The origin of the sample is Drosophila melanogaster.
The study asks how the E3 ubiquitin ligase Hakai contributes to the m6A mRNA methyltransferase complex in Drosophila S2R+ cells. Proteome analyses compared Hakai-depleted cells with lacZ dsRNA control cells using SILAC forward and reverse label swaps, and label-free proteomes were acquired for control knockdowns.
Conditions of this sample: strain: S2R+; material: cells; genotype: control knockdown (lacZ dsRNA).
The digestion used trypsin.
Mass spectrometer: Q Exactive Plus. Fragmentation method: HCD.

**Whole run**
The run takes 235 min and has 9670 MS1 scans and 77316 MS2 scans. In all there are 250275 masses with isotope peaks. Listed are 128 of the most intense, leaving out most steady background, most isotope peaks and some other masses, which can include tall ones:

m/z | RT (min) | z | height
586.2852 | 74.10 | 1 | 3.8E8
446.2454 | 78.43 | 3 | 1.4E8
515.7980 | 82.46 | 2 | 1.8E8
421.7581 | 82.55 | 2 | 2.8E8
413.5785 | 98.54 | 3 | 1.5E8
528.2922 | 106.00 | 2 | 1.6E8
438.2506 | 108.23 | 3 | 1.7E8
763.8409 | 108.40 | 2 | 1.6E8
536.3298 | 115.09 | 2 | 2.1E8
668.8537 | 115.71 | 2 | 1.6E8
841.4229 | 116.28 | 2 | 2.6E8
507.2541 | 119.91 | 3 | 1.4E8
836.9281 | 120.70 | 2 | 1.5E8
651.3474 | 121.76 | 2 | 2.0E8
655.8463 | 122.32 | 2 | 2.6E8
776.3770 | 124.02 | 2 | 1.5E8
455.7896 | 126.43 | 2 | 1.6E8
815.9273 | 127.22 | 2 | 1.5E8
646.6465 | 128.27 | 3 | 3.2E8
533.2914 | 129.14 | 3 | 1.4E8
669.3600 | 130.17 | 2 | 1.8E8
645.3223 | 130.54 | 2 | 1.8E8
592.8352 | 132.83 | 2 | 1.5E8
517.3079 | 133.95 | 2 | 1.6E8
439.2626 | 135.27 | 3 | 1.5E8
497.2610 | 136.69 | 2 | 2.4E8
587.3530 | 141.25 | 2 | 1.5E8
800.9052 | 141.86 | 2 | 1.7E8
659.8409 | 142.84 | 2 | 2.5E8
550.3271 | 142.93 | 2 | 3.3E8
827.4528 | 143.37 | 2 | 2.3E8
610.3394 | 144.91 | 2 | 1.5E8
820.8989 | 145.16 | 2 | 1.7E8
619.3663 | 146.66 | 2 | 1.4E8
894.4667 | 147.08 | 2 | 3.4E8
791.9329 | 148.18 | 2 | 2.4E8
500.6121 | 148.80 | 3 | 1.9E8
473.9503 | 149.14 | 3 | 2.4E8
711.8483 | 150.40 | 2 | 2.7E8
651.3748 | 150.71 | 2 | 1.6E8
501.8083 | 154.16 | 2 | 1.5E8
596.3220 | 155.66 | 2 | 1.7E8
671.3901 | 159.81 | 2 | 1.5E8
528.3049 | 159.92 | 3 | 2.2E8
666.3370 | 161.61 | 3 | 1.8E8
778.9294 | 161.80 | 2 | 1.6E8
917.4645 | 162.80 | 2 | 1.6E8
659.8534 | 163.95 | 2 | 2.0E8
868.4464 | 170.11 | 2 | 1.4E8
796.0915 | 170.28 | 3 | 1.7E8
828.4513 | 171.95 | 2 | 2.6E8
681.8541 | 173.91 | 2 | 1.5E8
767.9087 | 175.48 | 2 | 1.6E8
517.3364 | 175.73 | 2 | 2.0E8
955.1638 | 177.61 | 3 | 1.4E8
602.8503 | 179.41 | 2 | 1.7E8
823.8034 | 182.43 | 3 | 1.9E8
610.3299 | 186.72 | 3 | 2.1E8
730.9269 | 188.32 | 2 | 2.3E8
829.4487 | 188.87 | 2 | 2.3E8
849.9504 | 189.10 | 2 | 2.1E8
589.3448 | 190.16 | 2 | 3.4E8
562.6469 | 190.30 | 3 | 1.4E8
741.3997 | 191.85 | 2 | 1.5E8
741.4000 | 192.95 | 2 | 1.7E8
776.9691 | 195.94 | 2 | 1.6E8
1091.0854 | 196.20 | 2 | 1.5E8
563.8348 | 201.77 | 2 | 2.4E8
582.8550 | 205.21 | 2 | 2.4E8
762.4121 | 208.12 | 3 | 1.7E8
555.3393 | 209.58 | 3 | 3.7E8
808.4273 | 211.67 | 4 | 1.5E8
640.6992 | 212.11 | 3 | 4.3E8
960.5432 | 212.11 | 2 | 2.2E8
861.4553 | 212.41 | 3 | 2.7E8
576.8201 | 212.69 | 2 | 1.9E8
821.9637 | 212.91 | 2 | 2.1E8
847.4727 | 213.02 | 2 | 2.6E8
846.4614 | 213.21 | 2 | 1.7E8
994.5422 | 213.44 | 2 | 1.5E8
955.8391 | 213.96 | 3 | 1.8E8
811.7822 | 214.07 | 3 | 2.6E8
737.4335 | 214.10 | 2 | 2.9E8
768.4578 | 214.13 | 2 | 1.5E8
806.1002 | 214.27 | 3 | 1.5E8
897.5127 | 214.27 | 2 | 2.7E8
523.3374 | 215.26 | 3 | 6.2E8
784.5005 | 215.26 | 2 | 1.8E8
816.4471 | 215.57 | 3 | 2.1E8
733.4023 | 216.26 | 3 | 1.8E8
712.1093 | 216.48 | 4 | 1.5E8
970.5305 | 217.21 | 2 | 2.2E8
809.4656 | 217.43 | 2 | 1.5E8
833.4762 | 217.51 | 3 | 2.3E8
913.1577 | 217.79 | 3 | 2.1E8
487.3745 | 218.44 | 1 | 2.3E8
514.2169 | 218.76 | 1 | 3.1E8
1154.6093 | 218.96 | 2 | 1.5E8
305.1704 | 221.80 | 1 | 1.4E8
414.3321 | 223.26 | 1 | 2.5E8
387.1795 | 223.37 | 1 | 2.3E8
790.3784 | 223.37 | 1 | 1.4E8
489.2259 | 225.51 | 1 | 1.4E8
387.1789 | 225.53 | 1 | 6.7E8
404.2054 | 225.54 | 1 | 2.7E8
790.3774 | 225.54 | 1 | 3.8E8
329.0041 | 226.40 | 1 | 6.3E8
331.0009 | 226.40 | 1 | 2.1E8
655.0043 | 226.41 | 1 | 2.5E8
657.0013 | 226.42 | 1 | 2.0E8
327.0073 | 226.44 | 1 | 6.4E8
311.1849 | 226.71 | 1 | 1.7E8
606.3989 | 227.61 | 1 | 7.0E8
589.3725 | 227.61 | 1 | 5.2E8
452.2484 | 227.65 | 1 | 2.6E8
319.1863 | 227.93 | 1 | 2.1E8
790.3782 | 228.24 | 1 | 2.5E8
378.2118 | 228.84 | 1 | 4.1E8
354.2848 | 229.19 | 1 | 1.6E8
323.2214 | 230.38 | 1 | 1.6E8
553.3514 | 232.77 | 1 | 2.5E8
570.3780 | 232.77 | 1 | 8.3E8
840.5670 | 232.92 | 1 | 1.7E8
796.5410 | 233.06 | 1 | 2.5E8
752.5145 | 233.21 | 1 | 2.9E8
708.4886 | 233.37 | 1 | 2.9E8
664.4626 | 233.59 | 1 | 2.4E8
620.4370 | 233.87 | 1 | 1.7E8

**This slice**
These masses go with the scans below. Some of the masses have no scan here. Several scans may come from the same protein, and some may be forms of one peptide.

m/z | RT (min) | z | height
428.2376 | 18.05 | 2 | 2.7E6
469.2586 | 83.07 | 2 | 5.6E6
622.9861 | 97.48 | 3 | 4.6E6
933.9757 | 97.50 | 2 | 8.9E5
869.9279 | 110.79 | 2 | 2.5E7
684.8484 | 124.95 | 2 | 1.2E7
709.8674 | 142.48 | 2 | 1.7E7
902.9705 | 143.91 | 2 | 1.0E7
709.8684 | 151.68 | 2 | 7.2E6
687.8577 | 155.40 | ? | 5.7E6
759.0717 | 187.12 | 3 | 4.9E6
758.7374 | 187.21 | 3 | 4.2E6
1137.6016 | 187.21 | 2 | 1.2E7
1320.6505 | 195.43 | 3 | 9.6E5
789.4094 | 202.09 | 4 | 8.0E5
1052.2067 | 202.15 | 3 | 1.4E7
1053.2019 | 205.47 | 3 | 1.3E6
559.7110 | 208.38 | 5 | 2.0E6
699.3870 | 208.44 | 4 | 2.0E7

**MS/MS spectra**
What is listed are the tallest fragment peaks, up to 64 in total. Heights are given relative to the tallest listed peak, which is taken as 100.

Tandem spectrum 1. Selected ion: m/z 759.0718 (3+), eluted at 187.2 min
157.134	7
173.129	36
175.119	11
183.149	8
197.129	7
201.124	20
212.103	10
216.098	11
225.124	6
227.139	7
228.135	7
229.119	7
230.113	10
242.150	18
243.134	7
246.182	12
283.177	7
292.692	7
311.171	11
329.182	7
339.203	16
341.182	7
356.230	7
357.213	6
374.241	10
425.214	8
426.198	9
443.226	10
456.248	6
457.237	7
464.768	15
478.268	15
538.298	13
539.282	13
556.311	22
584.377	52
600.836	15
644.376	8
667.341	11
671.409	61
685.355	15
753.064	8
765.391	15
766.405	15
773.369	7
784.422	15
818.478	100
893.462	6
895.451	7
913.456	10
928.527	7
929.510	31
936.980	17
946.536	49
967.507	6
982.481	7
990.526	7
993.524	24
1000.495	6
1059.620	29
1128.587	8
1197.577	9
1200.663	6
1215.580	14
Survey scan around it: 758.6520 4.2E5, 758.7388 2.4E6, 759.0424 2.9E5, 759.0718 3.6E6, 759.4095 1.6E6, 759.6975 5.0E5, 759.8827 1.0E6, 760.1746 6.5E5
Top candidate: AGTVNIEVESSQLQFSPLQVK isolated at M+1 - 99%
Fragment assignments:
- 173.129: internal TV-CO
- 201.124: internal TV
- 212.103: b3-H2O+
- 216.098: internal SQ
- 225.124: internal IE-H2O
- 228.135: internal NI
- 229.119: internal EV
- 230.113: b3+
- 242.150: internal QL
- 243.134: internal IE
- 246.182: y2+
- 292.692: y5++
- 311.171: b4-H2O+
- 329.182: b4+
- 339.203: internal PLQ
- 356.230: y3-H2O+
- 357.213: y3-NH3+
- 374.241: y3+
- 425.214: b5-H2O+
- 426.198: b5-NH3+
- 443.226: b5+
- 456.248: internal VNIE
- 457.237: internal SQLQ
- 464.768: y8-H2O++
- 538.298: b6-H2O+
- 539.282: b6-NH3+
- 556.311: b6+
- 584.377: y5+
- 667.341: b7-H2O+
- 671.409: y6+
- 685.355: b7+
- 753.064: parent-NH3+++
- 766.405: b8-H2O+
- 784.422: b8+
- 818.478: y7+
- 895.451: b9-H2O+
- 913.456: b9+
- 928.527: y8-H2O+
- 929.510: y8-NH3+
- 946.536: y8+
- 982.481: b10-H2O+
- 1000.495: b10+
- 1059.620: y9+
- 1197.577: b12-H2O+
- 1215.580: b12+

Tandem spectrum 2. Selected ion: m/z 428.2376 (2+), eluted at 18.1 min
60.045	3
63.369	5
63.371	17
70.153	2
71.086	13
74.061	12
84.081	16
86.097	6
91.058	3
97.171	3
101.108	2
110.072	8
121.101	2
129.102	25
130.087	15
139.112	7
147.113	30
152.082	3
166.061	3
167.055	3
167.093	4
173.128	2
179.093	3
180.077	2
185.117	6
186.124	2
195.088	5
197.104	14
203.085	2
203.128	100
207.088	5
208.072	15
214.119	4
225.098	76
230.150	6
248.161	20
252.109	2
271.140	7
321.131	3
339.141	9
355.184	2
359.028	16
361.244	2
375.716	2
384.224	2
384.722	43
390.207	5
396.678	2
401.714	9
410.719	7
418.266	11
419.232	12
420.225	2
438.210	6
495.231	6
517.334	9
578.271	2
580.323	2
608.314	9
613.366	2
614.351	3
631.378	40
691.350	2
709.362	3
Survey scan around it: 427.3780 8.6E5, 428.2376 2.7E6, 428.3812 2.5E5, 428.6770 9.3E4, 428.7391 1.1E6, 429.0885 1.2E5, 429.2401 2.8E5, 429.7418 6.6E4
Top candidate: SHNVGLTK - 99%
Fragment assignments:
- 60.045: a1+
- 74.061: imm. T
- 84.081: imm. K-NH3
- 86.097: imm. L/I
- 101.108: imm. K
- 110.072: imm. H
- 129.102: y1-H2O+
- 130.087: y1-NH3+
- 147.113: y1+
- 186.124: internal NV-CO
- 197.104: a2+
- 207.088: b2-H2O+
- 214.119: internal NV
- 225.098: b2+
- 230.150: y2-H2O+
- 248.161: y2+
- 252.109: internal HN
- 271.140: internal NVG
- 321.131: b3-H2O+
- 339.141: b3+
- 355.184: b7++
- 361.244: y3+
- 375.716: y7-H2O++
- 384.224: internal NVGL
- 384.722: y7++
- 418.266: y4+
- 419.232: parent-H2O++
- 438.210: b4+
- 495.231: b5+
- 517.334: y5+
- 580.323: a6+
- 608.314: b6+
- 613.366: y6-H2O+
- 614.351: y6-NH3+
- 631.378: y6+
- 691.350: b7-H2O+
- 709.362: b7+

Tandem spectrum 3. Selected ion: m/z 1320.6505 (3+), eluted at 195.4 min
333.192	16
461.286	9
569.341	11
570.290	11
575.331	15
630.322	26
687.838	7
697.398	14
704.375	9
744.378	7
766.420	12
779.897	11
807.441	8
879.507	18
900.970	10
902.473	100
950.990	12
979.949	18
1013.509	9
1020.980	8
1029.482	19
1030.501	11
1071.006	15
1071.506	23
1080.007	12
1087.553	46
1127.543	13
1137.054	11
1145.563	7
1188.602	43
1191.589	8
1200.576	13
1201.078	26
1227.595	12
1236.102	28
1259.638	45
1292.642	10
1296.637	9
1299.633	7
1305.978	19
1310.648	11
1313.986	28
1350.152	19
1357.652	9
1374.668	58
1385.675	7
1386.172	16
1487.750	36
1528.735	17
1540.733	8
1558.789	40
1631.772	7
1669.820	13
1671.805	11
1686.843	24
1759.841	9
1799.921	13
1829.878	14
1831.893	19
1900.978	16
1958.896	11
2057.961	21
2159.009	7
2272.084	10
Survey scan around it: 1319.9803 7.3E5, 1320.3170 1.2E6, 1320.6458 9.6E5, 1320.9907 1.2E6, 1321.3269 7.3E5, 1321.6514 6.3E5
Top candidate: IRGELQCLPDATATCTSAEVTLQALDATGQPTENKWK - 99%
Fragment assignments:
- 333.192: y2+
- 461.286: y3+
- 569.341: b5+
- 570.290: internal PTENK
- 575.331: y4+
- 630.322: y11++
- 687.838: y12++
- 697.398: b6+
- 704.375: y5+
- 744.378: y13++
- 779.897: y14++
- 902.473: y7+
- 950.990: y17++
- 1013.509: y8-NH3+
- 1030.501: b20++
- 1087.553: y9+
- 1188.602: y10+
- 1259.638: y11+
- 1296.637: y24++
- 1374.668: y12+
- 1487.750: y13+
- 1558.789: y14+
- 1669.820: y15-NH3+
- 1686.843: y15+
- 1799.921: y16+
- 1900.978: y17+

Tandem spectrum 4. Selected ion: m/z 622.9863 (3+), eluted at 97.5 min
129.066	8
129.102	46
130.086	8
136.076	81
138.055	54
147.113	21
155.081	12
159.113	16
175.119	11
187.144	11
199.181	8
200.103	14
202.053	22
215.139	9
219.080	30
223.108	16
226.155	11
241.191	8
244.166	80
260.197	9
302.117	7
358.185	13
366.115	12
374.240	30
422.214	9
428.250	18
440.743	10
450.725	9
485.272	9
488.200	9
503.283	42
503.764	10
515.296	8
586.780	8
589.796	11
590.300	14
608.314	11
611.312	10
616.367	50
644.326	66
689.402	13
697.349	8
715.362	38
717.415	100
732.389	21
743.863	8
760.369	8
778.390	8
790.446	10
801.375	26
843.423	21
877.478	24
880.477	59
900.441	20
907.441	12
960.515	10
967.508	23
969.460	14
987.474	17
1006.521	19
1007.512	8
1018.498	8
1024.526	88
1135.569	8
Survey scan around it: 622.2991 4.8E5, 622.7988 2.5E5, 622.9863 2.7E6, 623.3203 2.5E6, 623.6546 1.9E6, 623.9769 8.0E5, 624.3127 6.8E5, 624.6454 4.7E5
Top candidate: KVAETDAQGSYTLENLK - 99%
Fragment assignments:
- 129.102: y1-H2O+
- 130.086: y1-NH3+
- 136.076: imm. Y
- 147.113: y1+
- 187.144: internal TL-CO
- 200.103: internal AQ
- 215.139: internal TL
- 260.197: y2+
- 358.185: b7++
- 374.240: y3+
- 422.214: b8++
- 428.250: b4+
- 440.743: y7++
- 450.725: b9++
- 485.272: y4-H2O+
- 503.283: y4+
- 503.764: y9-H2O++
- 616.367: y5+
- 644.326: b6+
- 697.349: b7-H2O+
- 715.362: b7+
- 717.415: y6+
- 843.423: b8+
- 880.477: y7+
- 900.441: b9+
- 967.508: y8+
- 969.460: b10-H2O+
- 987.474: b10+
- 1006.521: y9-H2O+
- 1007.512: y9-NH3+
- 1024.526: y9+
- 1135.569: y10-NH3+

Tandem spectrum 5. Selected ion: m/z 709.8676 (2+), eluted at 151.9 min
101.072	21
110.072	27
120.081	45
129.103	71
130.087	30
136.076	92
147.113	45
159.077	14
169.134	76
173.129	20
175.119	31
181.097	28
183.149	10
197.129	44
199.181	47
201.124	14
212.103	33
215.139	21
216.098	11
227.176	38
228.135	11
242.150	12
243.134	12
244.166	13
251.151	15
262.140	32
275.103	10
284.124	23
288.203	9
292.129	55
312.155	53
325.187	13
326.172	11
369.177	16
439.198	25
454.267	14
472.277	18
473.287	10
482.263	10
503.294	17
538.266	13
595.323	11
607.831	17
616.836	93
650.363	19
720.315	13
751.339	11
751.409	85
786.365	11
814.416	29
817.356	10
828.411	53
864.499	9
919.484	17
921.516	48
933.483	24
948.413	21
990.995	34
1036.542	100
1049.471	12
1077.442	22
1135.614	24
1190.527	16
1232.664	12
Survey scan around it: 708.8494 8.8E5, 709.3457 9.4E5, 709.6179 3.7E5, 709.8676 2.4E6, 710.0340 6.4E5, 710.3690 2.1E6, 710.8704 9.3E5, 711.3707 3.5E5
Top candidate: DAPVN[Deamidated]GITFSQLR - 99%
Fragment assignments:
- 101.072: imm. Q
- 120.081: imm. F
- 159.077: a2+
- 175.119: y1+
- 284.124: b3+
- 288.203: y2+
- 312.155: internal PVN[Deamidated]
- 369.177: internal PVN[Deamidated]G
- 482.263: internal PVN[Deamidated]GI
- 503.294: y4+
- 607.831: y11-H2O++
- 616.836: y11++
- 650.363: y5+
- 751.409: y6+
- 864.499: y7+
- 921.516: y8+
- 1036.542: y9+
- 1135.614: y10+
- 1232.664: y11+

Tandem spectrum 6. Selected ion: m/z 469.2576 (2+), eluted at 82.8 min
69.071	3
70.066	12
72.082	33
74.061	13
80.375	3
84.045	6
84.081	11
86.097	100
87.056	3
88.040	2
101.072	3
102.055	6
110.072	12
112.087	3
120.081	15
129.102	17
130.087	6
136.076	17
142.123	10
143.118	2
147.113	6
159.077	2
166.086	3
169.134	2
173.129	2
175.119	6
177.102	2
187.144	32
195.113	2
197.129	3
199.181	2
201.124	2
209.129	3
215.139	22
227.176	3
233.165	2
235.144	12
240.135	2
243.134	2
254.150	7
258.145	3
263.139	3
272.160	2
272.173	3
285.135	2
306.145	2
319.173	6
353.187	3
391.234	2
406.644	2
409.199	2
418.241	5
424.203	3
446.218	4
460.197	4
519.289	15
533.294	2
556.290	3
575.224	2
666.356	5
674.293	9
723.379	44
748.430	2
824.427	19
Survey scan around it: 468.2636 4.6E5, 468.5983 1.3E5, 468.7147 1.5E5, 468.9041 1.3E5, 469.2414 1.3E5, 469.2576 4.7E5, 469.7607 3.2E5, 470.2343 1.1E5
Top candidate: ITGFTVSGR - 99%
Fragment assignments:
- 72.082: imm. V
- 74.061: imm. T
- 86.097: imm. L/I
- 112.087: imm. R-NH3
- 120.081: imm. F
- 159.077: internal TG
- 173.129: internal TV-CO
- 175.119: y1+
- 187.144: a2+
- 197.129: b2-H2O+
- 201.124: internal TV
- 215.139: b2+
- 254.150: b3-H2O+
- 272.160: b3+
- 306.145: internal TGF
- 319.173: y3+
- 353.187: y7-H2O++
- 418.241: y4+
- 519.289: y5+
- 666.356: y6+
- 723.379: y7+
- 824.427: y8+

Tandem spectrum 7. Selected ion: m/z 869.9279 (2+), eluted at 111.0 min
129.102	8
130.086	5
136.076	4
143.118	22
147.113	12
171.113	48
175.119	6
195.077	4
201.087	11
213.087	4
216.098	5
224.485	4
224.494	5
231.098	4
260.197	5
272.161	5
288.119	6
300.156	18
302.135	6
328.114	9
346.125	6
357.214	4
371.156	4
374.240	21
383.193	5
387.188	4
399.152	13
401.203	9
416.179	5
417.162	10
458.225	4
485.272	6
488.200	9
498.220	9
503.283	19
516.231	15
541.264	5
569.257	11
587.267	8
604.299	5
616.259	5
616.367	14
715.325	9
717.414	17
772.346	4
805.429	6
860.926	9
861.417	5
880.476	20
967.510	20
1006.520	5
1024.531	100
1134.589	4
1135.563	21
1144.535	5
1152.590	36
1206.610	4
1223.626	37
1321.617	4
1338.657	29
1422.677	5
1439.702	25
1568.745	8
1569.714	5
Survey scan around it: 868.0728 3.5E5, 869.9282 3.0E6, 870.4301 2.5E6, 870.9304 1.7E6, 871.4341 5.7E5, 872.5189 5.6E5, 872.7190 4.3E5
Against scan 4, the neutral mass is about 128.10 Da lighter. Shared peaks include that scan's y2+, y3+, y4+, y5+, y6+, y7+, y8+ and y9+. Shifted by that mass: that scan's b4+ to 300.156 (b3+ here), b6+ to 516.231 (b5+ here), b7+ to 587.267 (b6+ here), b8+ to 715.325 (b7+ here), b9+ to 772.346 (b8+ here).
Top candidate: VAETDAQGSYTLENLK - 99%
Fragment assignments:
- 129.102: y1-H2O+
- 130.086: y1-NH3+
- 136.076: imm. Y
- 143.118: a2+
- 147.113: y1+
- 171.113: b2+
- 201.087: internal AE
- 213.087: internal ET-H2O
- 231.098: internal ET
- 260.197: y2+
- 272.161: a3+
- 288.119: internal TDA
- 300.156: b3+
- 302.135: internal AET
- 328.114: internal ETD-H2O
- 346.125: internal ETD
- 357.214: y3-NH3+
- 374.240: y3+
- 383.193: b4-H2O+
- 401.203: b4+
- 416.179: internal TDAQ
- 417.162: internal AETD
- 458.225: internal TLEN
- 485.272: y4-H2O+
- 498.220: b5-H2O+
- 503.283: y4+
- 516.231: b5+
- 569.257: b6-H2O+
- 587.267: b6+
- 616.367: y5+
- 715.325: b7+
- 717.414: y6+
- 772.346: b8+
- 860.926: parent-H2O++
- 861.417: parent-NH3++
- 880.476: y7+
- 967.510: y8+
- 1006.520: y9-H2O+
- 1024.531: y9+
- 1134.589: y10-H2O+
- 1135.563: y10-NH3+
- 1152.590: y10+
- 1206.610: y11-NH3+
- 1223.626: y11+
- 1321.617: y12-NH3+
- 1338.657: y12+
- 1422.677: y13-NH3+
- 1439.702: y13+
- 1568.745: y14+

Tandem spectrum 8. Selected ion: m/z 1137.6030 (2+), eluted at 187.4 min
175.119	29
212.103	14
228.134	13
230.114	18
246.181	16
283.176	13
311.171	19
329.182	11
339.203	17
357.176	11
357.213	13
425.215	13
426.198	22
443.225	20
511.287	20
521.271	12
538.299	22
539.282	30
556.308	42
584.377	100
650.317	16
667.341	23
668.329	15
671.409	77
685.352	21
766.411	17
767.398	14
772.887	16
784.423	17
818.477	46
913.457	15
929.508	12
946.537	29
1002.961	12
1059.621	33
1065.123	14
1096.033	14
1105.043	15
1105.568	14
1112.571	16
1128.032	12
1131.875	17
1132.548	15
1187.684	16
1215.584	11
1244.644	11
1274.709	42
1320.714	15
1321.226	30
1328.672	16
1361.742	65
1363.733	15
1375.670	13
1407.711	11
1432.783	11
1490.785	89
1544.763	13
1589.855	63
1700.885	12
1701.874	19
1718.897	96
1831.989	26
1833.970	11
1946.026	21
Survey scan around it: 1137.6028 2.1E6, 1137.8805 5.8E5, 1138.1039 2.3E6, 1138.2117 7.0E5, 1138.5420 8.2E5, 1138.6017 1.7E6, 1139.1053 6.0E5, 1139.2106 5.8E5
Top candidate: AGTVNIEVESSQLQFSPLQVK - 99%
Fragment assignments:
- 212.103: b3-H2O+
- 228.134: internal NI
- 230.114: b3+
- 246.181: y2+
- 311.171: b4-H2O+
- 329.182: b4+
- 339.203: internal PLQ
- 357.176: internal NIE
- 357.213: y3-NH3+
- 425.215: b5-H2O+
- 426.198: b5-NH3+
- 443.225: b5+
- 538.299: b6-H2O+
- 539.282: b6-NH3+
- 556.308: b6+
- 584.377: y5+
- 667.341: b7-H2O+
- 668.329: b7-NH3+
- 671.409: y6+
- 685.352: b7+
- 766.411: b8-H2O+
- 767.398: b8-NH3+
- 784.423: b8+
- 818.477: y7+
- 913.457: b9+
- 929.508: y8-NH3+
- 946.537: y8+
- 1059.621: y9+
- 1187.684: y10+
- 1215.584: b12+
- 1274.709: y11+
- 1328.672: b13+
- 1361.742: y12+
- 1490.785: y13+
- 1589.855: y14+
- 1700.885: y15-H2O+
- 1701.874: y15-NH3+
- 1718.897: y15+
- 1831.989: y16+
- 1946.026: y17+

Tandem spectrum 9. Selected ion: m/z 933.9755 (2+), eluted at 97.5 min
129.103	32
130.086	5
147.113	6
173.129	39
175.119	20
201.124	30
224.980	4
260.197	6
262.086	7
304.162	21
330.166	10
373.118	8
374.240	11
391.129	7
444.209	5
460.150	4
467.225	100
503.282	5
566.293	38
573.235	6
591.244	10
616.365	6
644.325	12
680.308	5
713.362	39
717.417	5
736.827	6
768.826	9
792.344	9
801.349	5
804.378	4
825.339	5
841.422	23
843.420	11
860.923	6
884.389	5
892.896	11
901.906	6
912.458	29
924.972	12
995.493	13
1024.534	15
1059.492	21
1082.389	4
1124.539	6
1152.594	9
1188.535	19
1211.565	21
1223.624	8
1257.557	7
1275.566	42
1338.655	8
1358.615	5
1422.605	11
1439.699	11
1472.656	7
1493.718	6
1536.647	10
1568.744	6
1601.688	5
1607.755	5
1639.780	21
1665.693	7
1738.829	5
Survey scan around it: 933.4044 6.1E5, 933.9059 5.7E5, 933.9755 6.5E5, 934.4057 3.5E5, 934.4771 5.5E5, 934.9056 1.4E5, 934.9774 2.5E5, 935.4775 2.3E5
The same neutral mass as scan 4, at another charge and at about the same time. Recurring here: that scan's b8+, y1+, y2+, y3+, y4+, y5+, y6+ and y9+.
Top candidate: KVAETDAQGSYTLENLK - 99%
Fragment assignments:
- 129.103: y1-H2O+
- 130.086: y1-NH3+
- 147.113: y1+
- 260.197: y2+
- 374.240: y3+
- 503.282: y4+
- 616.365: y5+
- 644.325: b6+
- 717.417: y6+
- 804.378: b15++
- 843.420: b8+
- 860.923: b16++
- 924.972: parent-H2O++
- 1024.534: y9+
- 1152.594: y10+
- 1223.624: y11+
- 1338.655: y12+
- 1439.699: y13+
- 1493.718: b14+
- 1568.744: y14+
- 1607.755: b15+
- 1639.780: y15+
Probably co-isolated: TVENM[Oxidation]SEM[Oxidation]AQFVYER, charge 2, m/z 933.41; its peaks: y1+ 175.119, b2+ 201.124, y2+ 304.162, b3+ 330.166, b4+ 444.209, y3+ 467.225, y4+ 566.293, b5+ 591.244, y5+ 713.362, y6+ 841.422, y7+ 912.458, y8+ 1059.492, y9+ 1188.535, y10+ 1275.566, y11+ 1422.605, y12+ 1536.647, y13+ 1665.693

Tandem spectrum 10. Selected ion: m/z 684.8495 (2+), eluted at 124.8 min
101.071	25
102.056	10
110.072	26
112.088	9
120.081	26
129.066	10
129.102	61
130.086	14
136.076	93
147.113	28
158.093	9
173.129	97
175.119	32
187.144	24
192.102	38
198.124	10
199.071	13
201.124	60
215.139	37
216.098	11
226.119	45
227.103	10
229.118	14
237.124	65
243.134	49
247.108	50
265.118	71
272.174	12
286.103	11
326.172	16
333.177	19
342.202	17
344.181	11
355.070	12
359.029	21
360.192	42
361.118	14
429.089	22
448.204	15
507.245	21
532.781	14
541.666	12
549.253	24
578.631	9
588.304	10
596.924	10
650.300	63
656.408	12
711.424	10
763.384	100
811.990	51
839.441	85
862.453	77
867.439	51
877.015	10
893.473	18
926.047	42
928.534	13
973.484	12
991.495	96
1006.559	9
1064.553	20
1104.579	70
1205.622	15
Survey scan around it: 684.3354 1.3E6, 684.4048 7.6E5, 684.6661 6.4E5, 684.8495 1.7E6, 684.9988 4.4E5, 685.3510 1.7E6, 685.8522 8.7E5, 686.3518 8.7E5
Top candidate: YTIEVLTTDADK - 99%
Fragment assignments:
- 102.056: imm. E
- 129.102: y1-H2O+
- 130.086: y1-NH3+
- 136.076: imm. Y
- 147.113: y1+
- 187.144: internal TI-CO
- 201.124: internal EV-CO
- 215.139: internal TI
- 229.118: internal EV
- 237.124: a2+
- 243.134: internal IE
- 247.108: b2-H2O+
- 265.118: b2+
- 326.172: internal TIE-H2O
- 333.177: y3+
- 342.202: internal IEV
- 344.181: internal TIE
- 360.192: b3-H2O+
- 448.204: y4+
- 507.245: b4+
- 549.253: y5+
- 588.304: b5-H2O+
- 650.300: y6+
- 763.384: y7+
- 862.453: y8+
- 973.484: y9-H2O+
- 991.495: y9+
- 1104.579: y10+
- 1205.622: y11+

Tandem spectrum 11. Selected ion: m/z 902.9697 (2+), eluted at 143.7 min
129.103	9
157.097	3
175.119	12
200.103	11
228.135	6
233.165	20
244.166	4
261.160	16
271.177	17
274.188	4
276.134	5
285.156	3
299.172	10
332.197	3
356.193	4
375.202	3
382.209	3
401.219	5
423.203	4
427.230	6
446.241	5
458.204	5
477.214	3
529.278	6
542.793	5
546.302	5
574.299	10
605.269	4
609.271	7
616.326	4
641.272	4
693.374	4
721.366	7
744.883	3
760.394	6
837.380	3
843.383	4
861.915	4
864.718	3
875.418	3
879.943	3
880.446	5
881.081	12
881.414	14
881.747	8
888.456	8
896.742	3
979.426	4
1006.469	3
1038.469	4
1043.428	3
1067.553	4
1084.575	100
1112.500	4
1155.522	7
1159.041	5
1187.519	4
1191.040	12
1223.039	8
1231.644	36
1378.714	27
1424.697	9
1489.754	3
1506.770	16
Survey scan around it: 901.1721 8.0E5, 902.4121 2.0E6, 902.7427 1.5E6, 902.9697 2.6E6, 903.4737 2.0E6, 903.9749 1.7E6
Top candidate: AAGVQFFPVQQQTEVR - 99%
Fragment assignments:
- 129.103: internal GV-CO
- 157.097: internal GV
- 175.119: y1+
- 200.103: b3+
- 228.135: internal VQ
- 271.177: a4+
- 274.188: y2+
- 276.134: internal QF
- 285.156: internal GVQ
- 299.172: b4+
- 356.193: internal VQQ
- 375.202: internal VQF
- 423.203: internal QFF
- 427.230: b5+
- 542.793: y9++
- 546.302: a6+
- 574.299: b6+
- 616.326: y10++
- 693.374: a7+
- 721.366: b7+
- 744.883: y12-H2O++
- 760.394: y6+
- 888.456: y7+
- 1067.553: y9-NH3+
- 1084.575: y9+
- 1231.644: y10+
- 1378.714: y11+
- 1489.754: y12-NH3+
- 1506.770: y12+

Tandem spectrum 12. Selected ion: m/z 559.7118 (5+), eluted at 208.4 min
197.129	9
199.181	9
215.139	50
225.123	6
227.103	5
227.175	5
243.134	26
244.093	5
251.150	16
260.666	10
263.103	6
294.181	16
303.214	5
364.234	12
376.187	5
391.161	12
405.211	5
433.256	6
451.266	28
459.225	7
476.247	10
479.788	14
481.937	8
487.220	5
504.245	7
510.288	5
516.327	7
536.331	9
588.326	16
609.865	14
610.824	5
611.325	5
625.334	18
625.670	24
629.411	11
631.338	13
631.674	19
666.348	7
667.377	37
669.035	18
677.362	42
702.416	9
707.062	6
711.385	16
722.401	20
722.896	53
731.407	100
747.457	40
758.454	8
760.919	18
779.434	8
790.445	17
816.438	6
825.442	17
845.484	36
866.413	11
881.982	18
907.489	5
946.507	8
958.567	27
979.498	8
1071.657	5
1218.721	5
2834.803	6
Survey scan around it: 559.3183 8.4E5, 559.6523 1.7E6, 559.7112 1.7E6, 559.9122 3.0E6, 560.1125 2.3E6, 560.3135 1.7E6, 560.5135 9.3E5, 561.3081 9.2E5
Top candidate: LHLSPELLELEVGKDTLQIKDEFK - 99%
Fragment assignments:
- 251.150: b2+
- 294.181: y2+
- 364.234: b3+
- 405.211: y3-H2O+
- 433.256: b4-H2O+
- 451.266: b4+
- 588.326: y15+++
- 631.338: y16+++
- 631.674: y16+++ iso1
- 666.348: y5+
- 669.035: y17+++
- 677.362: b6+
- 711.385: y12++
- 760.919: y13++
- 779.434: y6+
- 790.445: b7+
- 816.438: y14-H2O++
- 825.442: y14++
- 881.982: y15++
- 907.489: y7+
- 946.507: y16++
Probably co-isolated: TLQDFILSELNVRK, charge 3, m/z 559.32; its peaks: b2+ 215.139, y2+ 303.214, y4+ 516.327, y5+ 629.411, y6+ 758.454, y7+ 845.484, y8+ 958.567, y9+ 1071.657, y10+ 1218.721

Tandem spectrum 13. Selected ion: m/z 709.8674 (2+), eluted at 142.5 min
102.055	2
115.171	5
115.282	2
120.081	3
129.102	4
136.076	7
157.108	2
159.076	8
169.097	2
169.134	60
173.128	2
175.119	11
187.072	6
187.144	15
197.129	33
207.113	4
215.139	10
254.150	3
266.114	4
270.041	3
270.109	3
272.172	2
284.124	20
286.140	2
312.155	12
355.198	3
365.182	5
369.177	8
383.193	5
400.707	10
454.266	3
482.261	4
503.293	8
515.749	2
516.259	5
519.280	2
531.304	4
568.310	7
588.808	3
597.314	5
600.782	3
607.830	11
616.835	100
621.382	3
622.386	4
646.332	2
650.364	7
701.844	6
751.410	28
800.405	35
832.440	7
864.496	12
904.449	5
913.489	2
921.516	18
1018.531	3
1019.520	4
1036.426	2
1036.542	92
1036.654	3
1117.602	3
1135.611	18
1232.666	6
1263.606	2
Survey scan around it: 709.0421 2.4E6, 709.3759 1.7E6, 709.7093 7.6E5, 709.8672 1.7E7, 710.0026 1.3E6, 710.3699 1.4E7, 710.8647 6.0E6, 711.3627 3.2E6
Same precursor as scan 5, but 9 min earlier. The peaks in common include that scan's y5+, y6+, y7+, y8+, y9+, y10+, y11+ and y11++.
Top candidate: DAPVN[Deamidated]GITFSQLR - 99%
Fragment assignments:
- 120.081: imm. F
- 157.108: y1-H2O+
- 159.076: a2+
- 169.097: internal AP
- 169.134: internal PV-CO
- 175.119: y1+
- 187.072: b2+
- 187.144: internal IT-CO
- 197.129: internal PV
- 215.139: internal IT
- 266.114: b3-H2O+
- 284.124: b3+
- 286.140: internal N[Deamidated]GI
- 312.155: internal PVN[Deamidated]
- 355.198: a4+
- 365.182: b4-H2O+
- 369.177: internal PVN[Deamidated]G
- 383.193: b4+
- 482.261: internal PVN[Deamidated]GI
- 503.293: y4+
- 568.310: y10++
- 607.830: y11-H2O++
- 616.835: y11++
- 650.364: y5+
- 751.410: y6+
- 864.496: y7+
- 921.516: y8+
- 1018.531: y9-H2O+
- 1019.520: y9-NH3+
- 1036.542: y9+
- 1117.602: y10-H2O+
- 1135.611: y10+
- 1232.666: y11+

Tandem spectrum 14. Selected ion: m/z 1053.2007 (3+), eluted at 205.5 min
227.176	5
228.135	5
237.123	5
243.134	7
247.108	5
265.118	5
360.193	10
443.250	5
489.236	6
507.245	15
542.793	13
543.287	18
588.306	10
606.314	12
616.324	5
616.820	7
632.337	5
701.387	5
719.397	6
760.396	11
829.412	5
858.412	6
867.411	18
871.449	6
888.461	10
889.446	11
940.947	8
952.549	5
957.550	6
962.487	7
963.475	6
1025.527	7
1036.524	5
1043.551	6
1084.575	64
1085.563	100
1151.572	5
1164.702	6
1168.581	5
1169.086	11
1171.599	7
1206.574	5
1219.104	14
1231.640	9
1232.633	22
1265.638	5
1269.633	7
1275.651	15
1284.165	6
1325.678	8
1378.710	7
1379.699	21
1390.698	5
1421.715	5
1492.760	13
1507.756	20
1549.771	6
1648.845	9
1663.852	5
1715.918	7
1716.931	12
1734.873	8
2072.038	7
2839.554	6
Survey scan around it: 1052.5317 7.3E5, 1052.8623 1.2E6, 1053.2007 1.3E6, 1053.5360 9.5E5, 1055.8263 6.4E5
Top candidate: YTIEVLTTDADKAAGVQ[Deamidated]FFPVQQQTEVR isolated at M+2 - 55% or YTIEVLTTDADKAAGVQFFPVQ[Deamidated]QQTEVR isolated at M+2 - 30%
Fragment assignments under the best match:
- 228.135: internal VQ
- 237.123: a2+
- 243.134: internal IE
- 247.108: b2-H2O+
- 265.118: b2+
- 360.193: b3-H2O+
- 443.250: internal TIEV
- 489.236: b4-H2O+
- 507.245: b4+
- 542.793: y9++
- 588.306: b5-H2O+
- 606.314: b5+
- 616.324: y10++
- 616.820: y10++ iso1
- 632.337: y5+
- 701.387: b6-H2O+
- 719.397: b6+
- 760.396: y6+
- 888.461: y7+
- 889.446: b17++
- 1036.524: b9+
- 1084.575: y9+
- 1168.581: y21++
- 1169.086: y21++ iso1
- 1219.104: y22++
- 1231.640: y10+
- 1232.633: y10+ iso1
- 1275.651: y23++
- 1378.710: y11+
- 1421.715: b13+
- 1492.760: b14+
- 1507.756: y12+
- 1549.771: b15+
- 1648.845: b16+
- 1663.852: y14+
- 1734.873: y15+
- 2072.038: b19+

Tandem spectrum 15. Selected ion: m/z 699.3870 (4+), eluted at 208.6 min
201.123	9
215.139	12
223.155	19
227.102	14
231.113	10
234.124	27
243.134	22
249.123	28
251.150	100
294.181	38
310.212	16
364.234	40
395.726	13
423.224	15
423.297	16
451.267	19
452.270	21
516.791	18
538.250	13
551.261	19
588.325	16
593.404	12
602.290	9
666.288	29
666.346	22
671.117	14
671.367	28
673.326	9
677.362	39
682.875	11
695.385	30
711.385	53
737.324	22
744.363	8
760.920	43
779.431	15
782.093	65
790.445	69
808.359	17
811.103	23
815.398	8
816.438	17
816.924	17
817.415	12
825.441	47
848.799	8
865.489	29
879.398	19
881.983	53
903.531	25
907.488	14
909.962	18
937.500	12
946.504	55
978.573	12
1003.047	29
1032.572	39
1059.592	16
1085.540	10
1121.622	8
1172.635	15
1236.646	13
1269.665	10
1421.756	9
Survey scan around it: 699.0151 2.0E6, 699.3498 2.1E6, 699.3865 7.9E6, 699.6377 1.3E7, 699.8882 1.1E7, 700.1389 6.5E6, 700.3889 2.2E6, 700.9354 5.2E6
The same neutral mass as scan 12, at another charge and at about the same time. The peaks in common include that scan's y6+, y7+, y12++, y13++, y14++, y15++, y15+++ and y16++.
Top candidate: LHLSPELLELEVGKDTLQIKDEFK - 99%
Fragment assignments:
- 201.123: internal LS
- 215.139: internal TL
- 223.155: a2+
- 227.102: internal PE
- 243.134: internal EL
- 251.150: b2+
- 294.181: y2+
- 364.234: b3+
- 395.726: b7++
- 423.224: y3+
- 451.267: b4+
- 452.270: b8++
- 516.791: b9++
- 538.250: y4+
- 588.325: y15+++
- 666.346: y5+
- 671.117: y23++++
- 671.367: y23++++ iso1
- 677.362: b6+
- 682.875: y11++
- 711.385: y12++
- 760.920: y13++
- 779.431: y6+
- 782.093: y20+++
- 790.445: b7+
- 811.103: y21+++
- 816.438: y14-H2O++
- 816.924: y14-NH3++
- 825.441: y14++
- 848.799: y22+++
- 881.983: y15++
- 903.531: b8+
- 907.488: y7+
- 937.500: y16-H2O++
- 946.504: y16++
- 1003.047: y17++
- 1032.572: b9+
- 1059.592: y18++
- 1121.622: y9+
- 1172.635: y20++
- 1236.646: y10+
- 1421.756: y12+
Probably co-isolated: EFSVNLLHYLAAADSAM[Oxidation]AR, charge 3, m/z 699.01; its peaks: y5+ 551.261, y6+ 666.288, y7+ 737.324, y8+ 808.359, y9+ 879.398

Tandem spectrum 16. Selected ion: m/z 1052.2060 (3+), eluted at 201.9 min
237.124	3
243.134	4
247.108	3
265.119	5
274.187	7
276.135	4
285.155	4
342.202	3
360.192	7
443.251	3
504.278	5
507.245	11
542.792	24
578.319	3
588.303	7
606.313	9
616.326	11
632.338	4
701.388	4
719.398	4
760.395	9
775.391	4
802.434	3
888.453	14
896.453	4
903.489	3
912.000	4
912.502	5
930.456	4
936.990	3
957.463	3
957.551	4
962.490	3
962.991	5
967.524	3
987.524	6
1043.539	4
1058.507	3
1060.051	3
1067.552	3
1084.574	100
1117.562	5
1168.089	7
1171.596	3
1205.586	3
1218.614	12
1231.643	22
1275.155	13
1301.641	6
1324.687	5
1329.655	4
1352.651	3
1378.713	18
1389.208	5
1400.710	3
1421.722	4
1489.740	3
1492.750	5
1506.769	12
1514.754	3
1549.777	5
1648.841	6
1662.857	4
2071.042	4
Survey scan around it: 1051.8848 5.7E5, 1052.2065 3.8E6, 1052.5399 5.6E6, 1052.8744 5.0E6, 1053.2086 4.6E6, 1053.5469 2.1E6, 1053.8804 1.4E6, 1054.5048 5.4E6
Compared with scan 11, the neutral mass is about 1349.67 Da heavier. Recurring here: that scan's y6+, y7+, y9+, y9++, y10+, y10++, y11+ and y12+. Shifted by that mass: that scan's b3+ to 1549.777 (b15+ here), b4+ to 1648.841 (b16+ here), b7+ to 2071.042 (b19+ here).
Top candidate: YTIEVLTTDADKAAGVQFFPVQQQTEVR - 99%
Fragment assignments:
- 237.124: a2+
- 243.134: internal IE
- 247.108: b2-H2O+
- 265.119: b2+
- 274.187: y2+
- 276.135: internal QF
- 285.155: internal GVQ
- 342.202: internal IEV
- 360.192: b3-H2O+
- 443.251: internal TIEV
- 504.278: y4+
- 507.245: b4+
- 542.792: y9++
- 578.319: a5+
- 588.303: b5-H2O+
- 606.313: b5+
- 616.326: y10++
- 632.338: y5+
- 701.388: b6-H2O+
- 719.398: b6+
- 760.395: y6+
- 775.391: b15++
- 802.434: b7-H2O+
- 888.453: y7+
- 903.489: b8-H2O+
- 962.490: b18++
- 962.991: b18++ iso1
- 987.524: y8+
- 1060.051: y19++
- 1067.552: y9-NH3+
- 1084.574: y9+
- 1117.562: y20++
- 1168.089: y21++
- 1218.614: y22++
- 1231.643: y10+
- 1275.155: y23++
- 1324.687: y24++
- 1378.713: y11+
- 1389.208: y25++
- 1421.722: b13+
- 1489.740: y12-NH3+
- 1492.750: b14+
- 1506.769: y12+
- 1549.777: b15+
- 1648.841: b16+
- 1662.857: y14+
- 2071.042: b19+

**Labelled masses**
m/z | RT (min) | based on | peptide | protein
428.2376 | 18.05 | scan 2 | SHNVGLTK | FI04003p (B9EQR0)
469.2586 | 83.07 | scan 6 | ITGFTVSGR | FI04003p (B9EQR0)
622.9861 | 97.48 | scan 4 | KVAETDAQGSYTLENLK | FI04003p (B9EQR0)
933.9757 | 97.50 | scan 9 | KVAETDAQGSYTLENLK | FI04003p (B9EQR0)
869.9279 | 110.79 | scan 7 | VAETDAQGSYTLENLK | FI04003p (B9EQR0)
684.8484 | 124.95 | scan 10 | YTIEVLTTDADK | FI04003p (B9EQR0)
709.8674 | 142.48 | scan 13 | DAPVN[Deamidated]GITFSQLR | FI04003p (B9EQR0)
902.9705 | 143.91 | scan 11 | AAGVQFFPVQQQTEVR | FI04003p (B9EQR0)
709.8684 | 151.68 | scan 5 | DAPVN[Deamidated]GITFSQLR | FI04003p (B9EQR0)
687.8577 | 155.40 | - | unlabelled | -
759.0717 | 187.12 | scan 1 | AGTVNIEVESSQLQFSPLQVK isolated at M+1 | FI04003p (B9EQR0)
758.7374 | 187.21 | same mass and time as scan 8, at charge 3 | AGTVNIEVESSQLQFSPLQVK | FI04003p (B9EQR0)
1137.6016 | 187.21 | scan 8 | AGTVNIEVESSQLQFSPLQVK | FI04003p (B9EQR0)
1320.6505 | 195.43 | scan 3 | IRGELQCLPDATATCTSAEVTLQALDATGQPTENKWK | FI04003p (B9EQR0)
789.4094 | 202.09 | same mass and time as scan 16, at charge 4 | YTIEVLTTDADKAAGVQFFPVQQQTEVR | FI04003p (B9EQR0)
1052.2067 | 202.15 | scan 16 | YTIEVLTTDADKAAGVQFFPVQQQTEVR | FI04003p (B9EQR0)
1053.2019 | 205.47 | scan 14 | YTIEVLTTDADKAAGVQ[Deamidated]FFPVQQQTEVR isolated at M+2 (uncertain) | FI04003p (B9EQR0)
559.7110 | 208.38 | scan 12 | LHLSPELLELEVGKDTLQIKDEFK | FI04003p (B9EQR0)
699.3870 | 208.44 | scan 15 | LHLSPELLELEVGKDTLQIKDEFK | FI04003p (B9EQR0)

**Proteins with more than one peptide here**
- Scans 1, 2, 3, 4, 5, 6, 7, 8, 9, 10, 11, 12, 13, 14, 15 and 16: 11 peptides of FI04003p (CG1371-RA, B9EQR0). These scans cover residues 292-324, 345-382, 409-416, 443-483 and 486-522 of its 1200 residues.